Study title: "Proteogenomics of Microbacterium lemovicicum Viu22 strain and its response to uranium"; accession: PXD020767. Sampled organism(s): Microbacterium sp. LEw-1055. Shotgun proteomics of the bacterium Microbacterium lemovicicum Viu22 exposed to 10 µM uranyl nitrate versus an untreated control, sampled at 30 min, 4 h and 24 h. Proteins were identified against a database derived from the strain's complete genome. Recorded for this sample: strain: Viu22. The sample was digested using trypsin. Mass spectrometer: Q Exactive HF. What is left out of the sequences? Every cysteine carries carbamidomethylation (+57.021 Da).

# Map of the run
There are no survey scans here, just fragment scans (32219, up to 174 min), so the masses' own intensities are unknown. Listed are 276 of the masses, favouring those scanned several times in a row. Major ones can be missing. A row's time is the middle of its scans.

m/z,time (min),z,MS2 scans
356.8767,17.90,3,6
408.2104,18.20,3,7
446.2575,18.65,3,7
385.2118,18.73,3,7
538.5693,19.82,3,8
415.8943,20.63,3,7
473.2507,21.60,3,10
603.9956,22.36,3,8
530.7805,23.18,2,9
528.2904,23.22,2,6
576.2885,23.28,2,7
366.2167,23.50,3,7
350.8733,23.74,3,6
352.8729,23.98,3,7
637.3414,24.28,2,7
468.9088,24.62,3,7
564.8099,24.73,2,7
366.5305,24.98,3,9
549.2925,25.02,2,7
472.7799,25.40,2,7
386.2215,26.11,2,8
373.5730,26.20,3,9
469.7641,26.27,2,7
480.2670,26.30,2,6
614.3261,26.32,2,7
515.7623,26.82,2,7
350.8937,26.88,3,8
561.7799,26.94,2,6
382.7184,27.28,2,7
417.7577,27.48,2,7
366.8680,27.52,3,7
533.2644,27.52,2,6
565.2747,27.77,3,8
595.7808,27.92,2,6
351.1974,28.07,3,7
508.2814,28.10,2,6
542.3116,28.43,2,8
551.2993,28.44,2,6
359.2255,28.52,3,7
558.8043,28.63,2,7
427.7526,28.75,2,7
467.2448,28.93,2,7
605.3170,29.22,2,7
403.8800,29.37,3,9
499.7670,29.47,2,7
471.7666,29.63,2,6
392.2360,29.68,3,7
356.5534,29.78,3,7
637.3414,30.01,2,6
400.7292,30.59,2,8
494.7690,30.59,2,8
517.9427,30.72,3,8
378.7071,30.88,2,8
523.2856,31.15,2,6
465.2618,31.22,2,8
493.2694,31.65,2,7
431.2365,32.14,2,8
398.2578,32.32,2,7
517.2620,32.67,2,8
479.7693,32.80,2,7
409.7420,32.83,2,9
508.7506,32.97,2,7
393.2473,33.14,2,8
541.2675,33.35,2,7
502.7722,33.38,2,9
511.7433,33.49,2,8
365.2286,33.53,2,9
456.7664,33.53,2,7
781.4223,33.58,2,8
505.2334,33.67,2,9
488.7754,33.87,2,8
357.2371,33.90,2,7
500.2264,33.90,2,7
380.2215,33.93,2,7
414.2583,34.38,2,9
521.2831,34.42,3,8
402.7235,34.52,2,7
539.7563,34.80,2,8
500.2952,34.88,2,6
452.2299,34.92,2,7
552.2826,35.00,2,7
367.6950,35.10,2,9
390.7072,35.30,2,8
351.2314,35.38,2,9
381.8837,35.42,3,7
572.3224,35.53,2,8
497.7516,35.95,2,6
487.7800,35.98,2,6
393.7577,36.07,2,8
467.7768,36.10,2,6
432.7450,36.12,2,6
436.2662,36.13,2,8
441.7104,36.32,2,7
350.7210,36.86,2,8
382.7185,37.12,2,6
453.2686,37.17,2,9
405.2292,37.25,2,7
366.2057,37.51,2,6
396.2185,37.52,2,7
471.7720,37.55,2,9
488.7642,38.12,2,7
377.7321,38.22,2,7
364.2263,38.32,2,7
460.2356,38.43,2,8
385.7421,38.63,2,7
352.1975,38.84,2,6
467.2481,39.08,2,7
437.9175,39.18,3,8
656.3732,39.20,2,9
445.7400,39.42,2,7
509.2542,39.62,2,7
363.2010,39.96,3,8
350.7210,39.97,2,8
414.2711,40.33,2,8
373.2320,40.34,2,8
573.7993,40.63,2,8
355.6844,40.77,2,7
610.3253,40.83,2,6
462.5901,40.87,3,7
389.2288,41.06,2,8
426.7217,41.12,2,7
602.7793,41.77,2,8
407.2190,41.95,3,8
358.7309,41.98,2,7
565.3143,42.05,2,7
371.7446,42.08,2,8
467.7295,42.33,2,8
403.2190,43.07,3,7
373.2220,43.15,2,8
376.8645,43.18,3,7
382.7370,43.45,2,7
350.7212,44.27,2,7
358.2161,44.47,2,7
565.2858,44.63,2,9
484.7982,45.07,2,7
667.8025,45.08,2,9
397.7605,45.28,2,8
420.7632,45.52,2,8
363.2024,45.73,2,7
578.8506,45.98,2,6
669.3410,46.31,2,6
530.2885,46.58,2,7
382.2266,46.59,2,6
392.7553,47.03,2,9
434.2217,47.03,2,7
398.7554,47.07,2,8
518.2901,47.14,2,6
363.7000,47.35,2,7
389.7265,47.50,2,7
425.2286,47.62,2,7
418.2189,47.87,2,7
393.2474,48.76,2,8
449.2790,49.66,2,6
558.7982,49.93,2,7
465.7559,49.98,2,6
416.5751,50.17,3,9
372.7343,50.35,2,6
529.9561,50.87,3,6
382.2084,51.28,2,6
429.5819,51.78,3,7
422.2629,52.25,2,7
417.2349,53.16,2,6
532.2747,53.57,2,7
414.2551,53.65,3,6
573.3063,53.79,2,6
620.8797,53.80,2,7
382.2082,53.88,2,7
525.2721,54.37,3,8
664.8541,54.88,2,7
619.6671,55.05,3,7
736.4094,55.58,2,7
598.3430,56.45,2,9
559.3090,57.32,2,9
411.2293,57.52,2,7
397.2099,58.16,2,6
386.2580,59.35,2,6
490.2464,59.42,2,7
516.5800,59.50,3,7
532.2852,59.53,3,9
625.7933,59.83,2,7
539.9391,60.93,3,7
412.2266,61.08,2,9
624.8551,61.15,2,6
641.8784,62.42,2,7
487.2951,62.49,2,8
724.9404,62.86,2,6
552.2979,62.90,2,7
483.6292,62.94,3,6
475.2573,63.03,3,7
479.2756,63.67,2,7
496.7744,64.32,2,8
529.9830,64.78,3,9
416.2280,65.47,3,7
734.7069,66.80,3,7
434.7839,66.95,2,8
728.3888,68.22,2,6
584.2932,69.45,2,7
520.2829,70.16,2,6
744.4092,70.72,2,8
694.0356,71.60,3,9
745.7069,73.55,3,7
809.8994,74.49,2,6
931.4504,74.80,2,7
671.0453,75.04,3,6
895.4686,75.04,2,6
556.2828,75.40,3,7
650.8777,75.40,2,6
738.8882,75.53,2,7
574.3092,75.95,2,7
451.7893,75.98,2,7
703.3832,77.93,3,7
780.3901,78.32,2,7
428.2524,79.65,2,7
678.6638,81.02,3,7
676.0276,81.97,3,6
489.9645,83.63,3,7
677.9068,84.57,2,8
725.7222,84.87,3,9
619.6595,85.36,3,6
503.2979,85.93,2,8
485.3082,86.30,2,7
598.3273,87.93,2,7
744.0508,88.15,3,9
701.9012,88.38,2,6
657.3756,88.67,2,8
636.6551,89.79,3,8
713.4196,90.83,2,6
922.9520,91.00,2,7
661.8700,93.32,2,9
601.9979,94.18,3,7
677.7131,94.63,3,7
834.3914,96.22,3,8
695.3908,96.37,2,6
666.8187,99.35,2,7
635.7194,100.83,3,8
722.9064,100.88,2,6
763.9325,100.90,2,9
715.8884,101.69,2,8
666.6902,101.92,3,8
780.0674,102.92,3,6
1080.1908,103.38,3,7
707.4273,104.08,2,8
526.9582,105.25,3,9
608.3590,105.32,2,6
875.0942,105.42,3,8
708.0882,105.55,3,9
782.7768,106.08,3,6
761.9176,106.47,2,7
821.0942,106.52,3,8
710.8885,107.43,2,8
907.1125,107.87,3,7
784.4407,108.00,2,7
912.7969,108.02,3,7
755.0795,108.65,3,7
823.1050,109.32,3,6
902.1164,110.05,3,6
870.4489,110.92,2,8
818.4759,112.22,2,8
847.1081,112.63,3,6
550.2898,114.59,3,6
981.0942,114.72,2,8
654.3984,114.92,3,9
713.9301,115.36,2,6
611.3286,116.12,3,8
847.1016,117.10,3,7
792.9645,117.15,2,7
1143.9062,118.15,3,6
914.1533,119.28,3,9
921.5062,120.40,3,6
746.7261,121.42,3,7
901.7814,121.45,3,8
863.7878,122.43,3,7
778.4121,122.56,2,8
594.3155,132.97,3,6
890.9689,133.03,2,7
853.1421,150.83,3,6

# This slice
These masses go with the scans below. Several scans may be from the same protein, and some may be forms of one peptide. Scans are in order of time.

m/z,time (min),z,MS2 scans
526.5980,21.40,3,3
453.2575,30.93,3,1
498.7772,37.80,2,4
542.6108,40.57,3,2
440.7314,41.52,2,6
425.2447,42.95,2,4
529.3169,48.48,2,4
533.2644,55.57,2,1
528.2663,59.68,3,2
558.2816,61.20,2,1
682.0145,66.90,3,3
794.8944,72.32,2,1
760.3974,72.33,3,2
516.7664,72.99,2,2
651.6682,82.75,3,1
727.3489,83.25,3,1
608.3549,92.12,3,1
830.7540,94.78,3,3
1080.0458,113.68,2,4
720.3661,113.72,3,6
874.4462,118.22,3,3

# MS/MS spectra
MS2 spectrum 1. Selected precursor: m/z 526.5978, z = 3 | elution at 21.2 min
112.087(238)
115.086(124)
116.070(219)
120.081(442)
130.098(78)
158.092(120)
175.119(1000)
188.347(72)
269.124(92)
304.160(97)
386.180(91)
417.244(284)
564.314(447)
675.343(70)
Peak annotations: y1 (175.119) | y2 (304.160) | y3 (417.244) | y4 (564.314) | b4 (386.180) | y1-NH3 (158.092) | y5-NH3 (675.343) | imm(R-NH3) (112.087) | imm(F) (120.081)
Matches:
* GGRDREQSQFLER | probable

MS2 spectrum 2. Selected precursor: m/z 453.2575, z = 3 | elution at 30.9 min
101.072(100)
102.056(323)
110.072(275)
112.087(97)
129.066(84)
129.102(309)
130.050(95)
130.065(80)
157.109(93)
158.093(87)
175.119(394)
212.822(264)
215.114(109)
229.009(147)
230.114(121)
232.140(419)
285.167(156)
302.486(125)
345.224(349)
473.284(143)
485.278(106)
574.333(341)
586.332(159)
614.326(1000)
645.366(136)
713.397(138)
Peak annotations: y1 (175.119) | y2 (232.140) | y3 (345.224) | y4 (473.284) | y5 (574.333) | y6 (645.366) | b2 (285.167) | b4 (485.278) | b5 (614.326) | b6 (713.397) | y1-H2O (157.109) | y1-NH3 (158.093) | y2-NH3 (215.114) | a5 (586.332) | internal-TQ (230.114) | imm(Q) (101.072) | imm(E) (102.056) | imm(R-NH3) (112.087)
Matches:
* RQVTEVATQIGR | secure

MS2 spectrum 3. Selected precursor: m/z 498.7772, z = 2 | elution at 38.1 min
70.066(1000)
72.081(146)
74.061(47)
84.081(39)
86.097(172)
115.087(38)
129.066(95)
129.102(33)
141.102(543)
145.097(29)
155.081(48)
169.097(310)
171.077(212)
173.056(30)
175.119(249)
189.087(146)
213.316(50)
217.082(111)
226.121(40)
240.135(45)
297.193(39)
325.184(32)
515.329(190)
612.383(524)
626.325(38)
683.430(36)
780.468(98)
Peak annotations: y1 (175.119) | y5 (515.329) | y6 (612.383) | y8 (780.468) | b2 (217.082) | a1 (74.061) | a2 (189.087) | internal-GA (129.066) | internal-PA-CO (141.102) | internal-PG (155.081) | internal-PA (169.097) | internal-APG (226.121) | internal-PGAV (325.184) | imm(P) (70.066) | imm(V) (72.081) | imm(L/I) (86.097)
Matches:
* TDPAPGAVLR | secure

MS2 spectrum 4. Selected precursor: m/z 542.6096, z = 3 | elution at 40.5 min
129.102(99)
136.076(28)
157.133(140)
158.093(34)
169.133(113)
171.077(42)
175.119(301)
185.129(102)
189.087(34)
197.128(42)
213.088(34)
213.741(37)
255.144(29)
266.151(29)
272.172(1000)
Peak annotations: y1 (175.119) | y2 (272.172) | b2 (185.129) | y1-NH3 (158.093) | y2-NH3 (255.144) | a2 (157.133) | internal-PV-CO (169.133) | internal-TS-H2O (171.077) | internal-TS (189.087) | internal-PV (197.128) | internal-PD (213.088)
Matches:
* LATSPVSEQTGAPDPR | uncertain

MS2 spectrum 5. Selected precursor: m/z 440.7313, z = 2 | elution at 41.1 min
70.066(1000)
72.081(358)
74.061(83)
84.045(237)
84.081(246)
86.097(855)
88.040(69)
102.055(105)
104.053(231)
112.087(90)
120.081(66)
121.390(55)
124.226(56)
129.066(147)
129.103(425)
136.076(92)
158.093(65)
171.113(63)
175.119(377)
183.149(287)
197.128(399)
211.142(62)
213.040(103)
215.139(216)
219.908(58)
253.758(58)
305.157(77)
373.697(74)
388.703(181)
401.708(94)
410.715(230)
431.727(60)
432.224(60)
Peak annotations: no ion series assigned
Matches: no confident match

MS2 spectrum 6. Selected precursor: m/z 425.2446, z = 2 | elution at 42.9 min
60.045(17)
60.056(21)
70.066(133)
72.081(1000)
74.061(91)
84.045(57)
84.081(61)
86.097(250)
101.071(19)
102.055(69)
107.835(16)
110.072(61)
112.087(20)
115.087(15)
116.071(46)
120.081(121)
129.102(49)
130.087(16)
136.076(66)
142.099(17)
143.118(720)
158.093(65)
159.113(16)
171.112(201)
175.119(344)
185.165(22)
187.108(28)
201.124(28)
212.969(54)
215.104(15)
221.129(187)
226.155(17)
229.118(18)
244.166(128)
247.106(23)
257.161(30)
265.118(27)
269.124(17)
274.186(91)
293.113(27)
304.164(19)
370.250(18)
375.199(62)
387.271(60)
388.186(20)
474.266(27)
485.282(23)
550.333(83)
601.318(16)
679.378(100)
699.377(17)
Peak annotations: y1 (175.119) | y2 (274.186) | y3 (387.271) | y4 (550.333) | y5 (679.378) | b2 (171.112) | y1-NH3 (158.093) | y2-NH3 (257.161) | a2 (143.118) | internal-VE-CO (201.124) | internal-VE (229.118) | internal-EY-CO (265.118) | internal-EY (293.113) | imm(V) (72.081) | imm(E-H2O) (84.045) | imm(L/I) (86.097) | imm(E) (102.055) | imm(R-NH3) (112.087) | imm(Y) (136.076)
Matches:
* AVEYLVR | secure

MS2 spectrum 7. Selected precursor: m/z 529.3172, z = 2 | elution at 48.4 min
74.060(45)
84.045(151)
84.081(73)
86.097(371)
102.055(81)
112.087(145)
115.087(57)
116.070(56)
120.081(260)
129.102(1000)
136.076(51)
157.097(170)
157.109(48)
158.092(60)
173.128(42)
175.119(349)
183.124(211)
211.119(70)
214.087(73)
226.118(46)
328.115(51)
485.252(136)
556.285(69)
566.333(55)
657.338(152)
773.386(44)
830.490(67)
Peak annotations: y1 (175.119) | y7 (830.490) | b5 (566.333) | y1-H2O (157.109) | y1-NH3 (158.092) | b2-NH3 (211.119) | imm(Q-NH3) (84.045) | imm(L/I) (86.097) | imm(R-NH3) (112.087) | imm(F) (120.081)
Matches:
* RAPQLLFGR | probable

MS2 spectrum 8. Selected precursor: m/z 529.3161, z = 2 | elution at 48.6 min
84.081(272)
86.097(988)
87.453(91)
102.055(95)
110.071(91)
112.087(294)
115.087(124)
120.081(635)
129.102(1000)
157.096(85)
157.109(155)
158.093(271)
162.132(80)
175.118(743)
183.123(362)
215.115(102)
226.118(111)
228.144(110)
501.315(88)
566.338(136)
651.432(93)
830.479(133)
The same precursor as scan 7 and at about the same time. The peaks in common include scan 7's b5, y1 and y7.
Peak annotations: y1 (175.118) | y7 (830.479) | b2 (228.144) | b5 (566.338) | y1-H2O (157.109) | y1-NH3 (158.093) | y2-NH3 (215.115) | internal-PQ (226.118) | imm(L/I) (86.097) | imm(R-NH3) (112.087) | imm(F) (120.081)
Matches:
* RAPQLLFGR | probable

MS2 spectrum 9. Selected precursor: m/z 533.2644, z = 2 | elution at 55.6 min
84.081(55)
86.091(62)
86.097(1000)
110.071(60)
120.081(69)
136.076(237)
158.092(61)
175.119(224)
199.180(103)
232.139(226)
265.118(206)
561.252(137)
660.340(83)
Peak annotations: y1 (175.119) | y2 (232.139) | y5 (561.252) | y6 (660.340) | y1-NH3 (158.092) | a2 (265.118) | imm(L/I) (86.097) | imm(Y) (136.076)
Matches:
* EYLVDVDGR | secure

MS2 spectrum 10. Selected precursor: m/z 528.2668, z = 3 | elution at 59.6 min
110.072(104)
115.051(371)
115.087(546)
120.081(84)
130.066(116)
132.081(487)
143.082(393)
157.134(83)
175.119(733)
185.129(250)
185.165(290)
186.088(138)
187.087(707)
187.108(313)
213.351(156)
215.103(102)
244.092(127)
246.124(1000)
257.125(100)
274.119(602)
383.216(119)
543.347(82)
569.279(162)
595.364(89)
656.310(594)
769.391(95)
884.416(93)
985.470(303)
Peak annotations: y1 (175.119) | y3 (383.216) | y5 (569.279) | y6 (656.310) | y7 (769.391) | y8 (884.416) | y9 (985.470) | b2 (143.082) | a2 (115.087) | imm(H) (110.072)
Matches:
* AAQDVLTDISGEAHR | secure

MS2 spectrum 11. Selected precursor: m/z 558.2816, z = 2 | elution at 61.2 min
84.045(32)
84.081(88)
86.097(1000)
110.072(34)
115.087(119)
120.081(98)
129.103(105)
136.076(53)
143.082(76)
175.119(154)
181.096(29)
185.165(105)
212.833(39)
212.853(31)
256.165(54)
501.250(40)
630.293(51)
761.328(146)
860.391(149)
Peak annotations: y1 (175.119) | y3 (501.250) | y4 (630.293) | y5 (761.328) | y6 (860.391) | b2 (143.082) | b3 (256.165) | a2 (115.087) | imm(E-H2O) (84.045) | imm(L/I) (86.097) | imm(Y) (136.076)
Matches:
* AAIVMEYYR | secure

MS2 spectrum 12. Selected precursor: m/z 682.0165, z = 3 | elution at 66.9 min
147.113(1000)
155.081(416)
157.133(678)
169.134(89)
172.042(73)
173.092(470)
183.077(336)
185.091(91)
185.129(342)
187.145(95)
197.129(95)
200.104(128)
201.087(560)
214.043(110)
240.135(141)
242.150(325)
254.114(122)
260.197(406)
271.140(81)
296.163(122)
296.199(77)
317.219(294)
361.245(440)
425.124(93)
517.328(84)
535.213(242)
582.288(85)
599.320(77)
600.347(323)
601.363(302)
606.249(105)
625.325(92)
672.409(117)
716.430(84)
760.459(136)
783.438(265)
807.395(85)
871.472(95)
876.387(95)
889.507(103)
Peak annotations: no ion series assigned
Matches: unidentified

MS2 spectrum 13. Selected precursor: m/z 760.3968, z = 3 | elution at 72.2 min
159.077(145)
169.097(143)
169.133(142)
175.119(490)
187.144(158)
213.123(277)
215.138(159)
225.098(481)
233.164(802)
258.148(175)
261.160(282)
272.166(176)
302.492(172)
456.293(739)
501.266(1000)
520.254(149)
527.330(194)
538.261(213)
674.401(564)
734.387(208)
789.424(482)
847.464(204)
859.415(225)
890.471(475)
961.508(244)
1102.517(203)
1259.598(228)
Peak annotations: y1 (175.119) | y4 (456.293) | y5 (527.330) | y6 (674.401) | y7 (789.424) | y8 (890.471) | y9 (961.508) | b5 (538.261) | b7 (734.387) | b8 (847.464) | b5-H2O (520.254) | a2 (215.138) | internal-AS (159.077) | internal-AP (169.097) | internal-SH (225.098)
Matches:
* EISHAPVIASGGAGAATDFAPAIR | probable

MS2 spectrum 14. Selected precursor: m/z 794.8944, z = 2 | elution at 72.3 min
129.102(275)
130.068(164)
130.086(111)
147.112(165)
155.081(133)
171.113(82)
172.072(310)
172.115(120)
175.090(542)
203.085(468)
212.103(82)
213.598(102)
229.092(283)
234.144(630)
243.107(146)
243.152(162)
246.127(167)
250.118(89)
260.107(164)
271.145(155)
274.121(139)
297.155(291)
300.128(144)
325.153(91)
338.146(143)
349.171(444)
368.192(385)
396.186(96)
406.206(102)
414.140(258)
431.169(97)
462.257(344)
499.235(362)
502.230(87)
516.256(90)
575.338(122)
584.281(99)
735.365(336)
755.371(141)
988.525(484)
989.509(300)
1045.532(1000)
Peak annotations: y1 (147.112) | y2 (234.144) | y3 (349.171) | y4 (462.257) | y5 (575.338) | y6 (735.365) | y10 (1045.532) | b2 (203.085) | b3 (260.107) | b5 (431.169) | y1-H2O (129.102) | y1-NH3 (130.086) | b5-NH3 (414.140) | a2 (175.090) | internal-GP (155.081) | internal-GI (171.113) | internal-GN (172.072) | internal-GPG (212.103) | internal-GNG (229.092) | internal-AGN (243.107) | internal-CI-CO (246.127) | internal-CI (274.121) | internal-AGNG (300.128) | internal-CILD (502.230)
Matches:
* MAGNGIGPGVCILDSK | secure

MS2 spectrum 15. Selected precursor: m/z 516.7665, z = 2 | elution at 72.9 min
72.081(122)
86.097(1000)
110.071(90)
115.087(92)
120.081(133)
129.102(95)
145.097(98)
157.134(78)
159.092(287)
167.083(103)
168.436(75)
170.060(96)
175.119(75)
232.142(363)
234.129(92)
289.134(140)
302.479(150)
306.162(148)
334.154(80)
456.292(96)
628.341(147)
Peak annotations: y1 (175.119) | y2 (232.142) | y6 (628.341) | b2 (334.154) | a2 (306.162) | imm(L/I) (86.097) | imm(F) (120.081) | imm(W) (159.092)
Matches:
* WFAPLADGR | secure

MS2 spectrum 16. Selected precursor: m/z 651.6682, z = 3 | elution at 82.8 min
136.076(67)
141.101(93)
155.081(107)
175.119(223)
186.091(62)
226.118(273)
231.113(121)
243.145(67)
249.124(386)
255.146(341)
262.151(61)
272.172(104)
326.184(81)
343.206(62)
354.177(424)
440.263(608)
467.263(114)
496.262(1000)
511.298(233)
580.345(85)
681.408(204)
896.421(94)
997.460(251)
Peak annotations: no ion series assigned
Matches: none found

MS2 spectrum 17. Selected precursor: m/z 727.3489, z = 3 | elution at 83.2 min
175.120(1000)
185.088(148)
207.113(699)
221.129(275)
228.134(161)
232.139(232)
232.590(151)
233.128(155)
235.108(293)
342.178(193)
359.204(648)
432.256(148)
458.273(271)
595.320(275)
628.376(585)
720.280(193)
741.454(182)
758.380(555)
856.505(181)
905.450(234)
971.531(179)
Peak annotations: y1 (175.120) | y4 (432.256) | y5 (595.320) | y6 (758.380) | y7 (905.450)
Matches:
* LSQPYEGASDVQFYYVSAR | probable

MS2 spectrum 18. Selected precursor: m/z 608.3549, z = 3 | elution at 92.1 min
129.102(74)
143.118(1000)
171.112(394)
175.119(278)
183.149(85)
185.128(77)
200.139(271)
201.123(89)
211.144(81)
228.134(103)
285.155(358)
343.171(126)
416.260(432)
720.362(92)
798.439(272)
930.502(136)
Peak annotations: y1 (175.119) | y4 (416.260) | y8 (798.439) | b2 (171.112) | b3 (285.155) | a2 (143.118) | internal-PI-CO (183.149) | internal-LA (185.128) | internal-IN-CO (200.139) | internal-LS (201.123) | internal-PI (211.144) | internal-IN (228.134)
Matches:
* GINLSLLASRPIGDALGR | probable

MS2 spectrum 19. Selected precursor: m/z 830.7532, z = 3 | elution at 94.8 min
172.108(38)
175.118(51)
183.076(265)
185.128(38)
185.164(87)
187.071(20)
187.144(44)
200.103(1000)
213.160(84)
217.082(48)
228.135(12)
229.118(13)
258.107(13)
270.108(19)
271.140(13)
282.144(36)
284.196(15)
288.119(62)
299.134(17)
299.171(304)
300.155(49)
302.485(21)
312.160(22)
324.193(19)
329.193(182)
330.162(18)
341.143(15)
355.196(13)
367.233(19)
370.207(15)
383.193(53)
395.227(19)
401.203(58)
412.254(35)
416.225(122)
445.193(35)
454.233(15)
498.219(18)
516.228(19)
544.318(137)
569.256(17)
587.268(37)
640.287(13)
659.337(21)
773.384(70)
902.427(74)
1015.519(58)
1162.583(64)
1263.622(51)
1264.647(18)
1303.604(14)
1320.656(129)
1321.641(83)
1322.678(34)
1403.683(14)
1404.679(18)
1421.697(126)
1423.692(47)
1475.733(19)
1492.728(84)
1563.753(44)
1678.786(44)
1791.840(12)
Peak annotations: y1 (175.118) | y3 (329.193) | y4 (416.225) | y5 (544.318) | y6 (659.337) | y7 (773.384) | y8 (902.427) | y9 (1015.519) | y10 (1162.583) | y11 (1263.622) | y12 (1320.656) | y13 (1421.697) | y14 (1492.728) | y15 (1563.753) | y16 (1678.786) | b2 (200.103) | b3 (299.171) | b4 (412.254) | b15 (1475.733) | y12-NH3 (1303.604) | y13-H2O (1403.683) | y13-NH3 (1404.679) | b2-NH3 (183.076) | b3-NH3 (282.144) | b4-NH3 (395.227) | a2 (172.108) | internal-LA (185.128) | internal-VL-CO (185.164) | internal-AD (187.071) | internal-VL (213.160) | internal-DT (217.082) | internal-QV (228.135) | internal-LD (229.118) | internal-DAA (258.107) | internal-ADT-H2O (270.108) | internal-VLA (284.196) | internal-ADT (288.119) | internal-LAD (300.155) | internal-KSPG (370.207) | internal-LADT (401.203) | internal-DTLD (445.193)
Matches:
* AQVLADTLDAATGTFLENDKSPGR | secure

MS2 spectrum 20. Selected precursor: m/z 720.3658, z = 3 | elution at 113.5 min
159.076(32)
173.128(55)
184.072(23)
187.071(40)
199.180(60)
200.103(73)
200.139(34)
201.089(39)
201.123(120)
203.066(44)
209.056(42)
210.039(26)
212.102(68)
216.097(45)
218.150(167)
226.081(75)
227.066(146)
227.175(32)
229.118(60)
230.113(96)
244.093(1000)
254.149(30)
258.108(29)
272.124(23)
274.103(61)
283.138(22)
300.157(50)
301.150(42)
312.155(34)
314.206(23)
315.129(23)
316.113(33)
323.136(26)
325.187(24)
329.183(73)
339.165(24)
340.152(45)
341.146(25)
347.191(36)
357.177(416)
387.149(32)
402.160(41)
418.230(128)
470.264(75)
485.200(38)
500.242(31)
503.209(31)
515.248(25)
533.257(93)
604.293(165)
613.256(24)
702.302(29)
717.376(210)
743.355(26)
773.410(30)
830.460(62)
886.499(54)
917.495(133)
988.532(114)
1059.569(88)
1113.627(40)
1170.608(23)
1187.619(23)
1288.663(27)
Peak annotations: y2 (218.150) | y3 (347.191) | y4 (418.230) | y5 (533.257) | y6 (604.293) | y7 (717.376) | y8 (830.460) | y9 (917.495) | y10 (988.532) | y11 (1059.569) | y12 (1187.619) | y13 (1288.663) | b2 (244.093) | b3 (357.177) | b4 (470.264) | b7 (743.355) | y2-H2O (200.139) | y2-NH3 (201.123) | y5-H2O (515.248) | y12-NH3 (1170.608) | b2-H2O (226.081) | b2-NH3 (227.066) | b3-H2O (339.165) | b3-NH3 (340.152) | a2 (216.097) | a3 (329.183) | internal-AS (159.076) | internal-DA (187.071) | internal-LI-CO (199.180) | internal-AQ (200.103) | internal-AE (201.089) | internal-SD (203.066) | internal-QT-H2O (212.102) | internal-LI (227.175) | internal-QT (230.113) | internal-ADA (258.108) | internal-AEA (272.124) | internal-SDA (274.103) | internal-AQT-H2O (283.138) | internal-LAD (300.157) | internal-AQT (301.150) | internal-LIS (314.206) | internal-DAQ (315.129) | internal-DAE (316.113) | internal-ADAE (387.149) | internal-SDAQ (402.160)
Matches:
* DQLISDAQTQAASILADAEAK | secure

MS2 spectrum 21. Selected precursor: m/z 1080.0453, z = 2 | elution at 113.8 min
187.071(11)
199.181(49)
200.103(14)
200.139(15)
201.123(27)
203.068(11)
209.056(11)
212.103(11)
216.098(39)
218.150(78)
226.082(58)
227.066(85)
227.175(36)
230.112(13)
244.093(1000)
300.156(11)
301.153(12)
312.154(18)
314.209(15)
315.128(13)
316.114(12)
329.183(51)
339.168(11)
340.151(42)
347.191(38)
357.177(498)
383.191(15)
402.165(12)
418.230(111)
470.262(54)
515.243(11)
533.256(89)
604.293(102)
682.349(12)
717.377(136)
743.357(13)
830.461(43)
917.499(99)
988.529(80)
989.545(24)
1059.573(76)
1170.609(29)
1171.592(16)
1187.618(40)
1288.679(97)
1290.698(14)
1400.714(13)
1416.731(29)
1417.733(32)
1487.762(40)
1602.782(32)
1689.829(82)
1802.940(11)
Same neutral mass as scan 20, at another charge and at about the same time. The peaks in common include scan 20's y6, y7, y8, y9, y10, y11, y12 and y13.
Peak annotations: y2 (218.150) | y3 (347.191) | y4 (418.230) | y5 (533.256) | y6 (604.293) | y7 (717.377) | y8 (830.461) | y9 (917.499) | y10 (988.529) | y11 (1059.573) | y12 (1187.618) | y13 (1288.679) | y14 (1416.731) | y15 (1487.762) | y16 (1602.782) | y17 (1689.829) | b2 (244.093) | b3 (357.177) | b4 (470.262) | b7 (743.357) | y2-H2O (200.139) | y2-NH3 (201.123) | y5-H2O (515.243) | y12-NH3 (1170.609) | b2-H2O (226.082) | b2-NH3 (227.066) | b3-H2O (339.168) | b3-NH3 (340.151) | a2 (216.098) | a3 (329.183) | internal-DA (187.071) | internal-LI-CO (199.181) | internal-AQ (200.103) | internal-SD (203.068) | internal-QT-H2O (212.103) | internal-LI (227.175) | internal-QT (230.112) | internal-LAD (300.156) | internal-AQT (301.153) | internal-LIS (314.209) | internal-DAQ (315.128) | internal-DAE (316.114) | internal-SDAQ (402.165) | y14 13C (1417.733)
Matches:
* DQLISDAQTQAASILADAEAK | secure

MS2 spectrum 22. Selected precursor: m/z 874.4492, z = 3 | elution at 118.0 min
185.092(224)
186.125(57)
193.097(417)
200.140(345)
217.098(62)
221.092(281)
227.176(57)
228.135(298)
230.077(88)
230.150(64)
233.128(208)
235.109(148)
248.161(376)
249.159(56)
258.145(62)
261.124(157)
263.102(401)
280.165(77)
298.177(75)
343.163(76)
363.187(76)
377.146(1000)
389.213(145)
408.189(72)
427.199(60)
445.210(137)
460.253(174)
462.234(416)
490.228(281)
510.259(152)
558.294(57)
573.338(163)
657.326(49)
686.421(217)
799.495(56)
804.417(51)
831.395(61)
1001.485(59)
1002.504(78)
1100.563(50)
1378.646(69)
Peak annotations: y2 (248.161) | y3 (363.187) | y4 (510.259) | y5 (657.326) | y7 (831.395) | y9 (1001.485) | y10 (1100.563) | y12 (1378.646) | b2 (263.102) | b3 (377.146) | b4 (490.228) | y2-H2O (230.150) | a2 (235.109) | a4 (462.234) | internal-PS (185.092) | internal-GK (186.125) | internal-NI-CO (200.140) | internal-II (227.176) | internal-NI (228.135) | internal-DN (230.077) | internal-GLS (258.145) | internal-IPS-H2O (280.165) | internal-IPS (298.177) | internal-DNI (343.163)
Matches:
* FDNIIPSITGGKYDVGLSSFFDTK | probable

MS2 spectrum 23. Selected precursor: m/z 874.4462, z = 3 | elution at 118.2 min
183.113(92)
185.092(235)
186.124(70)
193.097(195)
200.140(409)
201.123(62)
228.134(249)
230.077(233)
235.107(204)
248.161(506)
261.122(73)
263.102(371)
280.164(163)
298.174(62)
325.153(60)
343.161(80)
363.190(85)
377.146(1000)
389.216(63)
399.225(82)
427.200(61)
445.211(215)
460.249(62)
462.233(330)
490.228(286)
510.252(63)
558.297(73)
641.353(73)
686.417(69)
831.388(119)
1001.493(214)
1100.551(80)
Same precursor as scan 22 and at about the same time. The peaks in common include that scan's b3, b4, y2, y3, y4, y7, y9 and y10.
Peak annotations: y2 (248.161) | y3 (363.190) | y4 (510.252) | y7 (831.388) | y9 (1001.493) | y10 (1100.551) | b2 (263.102) | b3 (377.146) | b4 (490.228) | a2 (235.107) | a4 (462.233) | internal-SI-H2O (183.113) | internal-PS (185.092) | internal-GK (186.124) | internal-NI-CO (200.140) | internal-SI (201.123) | internal-NI (228.134) | internal-DN (230.077) | internal-IPS-H2O (280.164) | internal-IPS (298.174) | internal-DNI (343.161) | internal-PSIT (399.225)
Matches:
* FDNIIPSITGGKYDVGLSSFFDTK | probable

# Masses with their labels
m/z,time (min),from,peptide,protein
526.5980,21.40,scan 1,GGRDREQSQFLER,-
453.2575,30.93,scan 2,RQVTEVATQIGR,-
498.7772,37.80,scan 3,TDPAPGAVLR,-
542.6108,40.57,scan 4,LATSPVSEQTGAPDPR (uncertain),-
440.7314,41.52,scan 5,unknown,-
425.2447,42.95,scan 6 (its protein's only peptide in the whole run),AVEYLVR,Adenylosuccinate lyase (A0A4Y3QN26) (rests on one peptide)
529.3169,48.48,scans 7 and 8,RAPQLLFGR,-
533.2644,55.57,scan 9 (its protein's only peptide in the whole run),EYLVDVDGR,4-aminobutyrate aminotransferase (A0A147F0Q8) (rests on one peptide)
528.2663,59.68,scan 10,AAQDVLTDISGEAHR,-
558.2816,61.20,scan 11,AAIVMEYYR,-
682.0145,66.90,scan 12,unknown,-
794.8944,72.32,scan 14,MAGNGIGPGVCILDSK,-
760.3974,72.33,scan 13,EISHAPVIASGGAGAATDFAPAIR,-
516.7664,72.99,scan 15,WFAPLADGR,-
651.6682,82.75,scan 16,unknown,-
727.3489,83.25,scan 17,LSQPYEGASDVQFYYVSAR,-
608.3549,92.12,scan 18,GINLSLLASRPIGDALGR,Prephenate dehydratase (A0A4Y3QNK5)
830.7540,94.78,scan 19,AQVLADTLDAATGTFLENDKSPGR,-
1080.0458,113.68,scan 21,DQLISDAQTQAASILADAEAK,-
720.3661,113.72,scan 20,DQLISDAQTQAASILADAEAK,-
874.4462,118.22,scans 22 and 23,FDNIIPSITGGKYDVGLSSFFDTK,-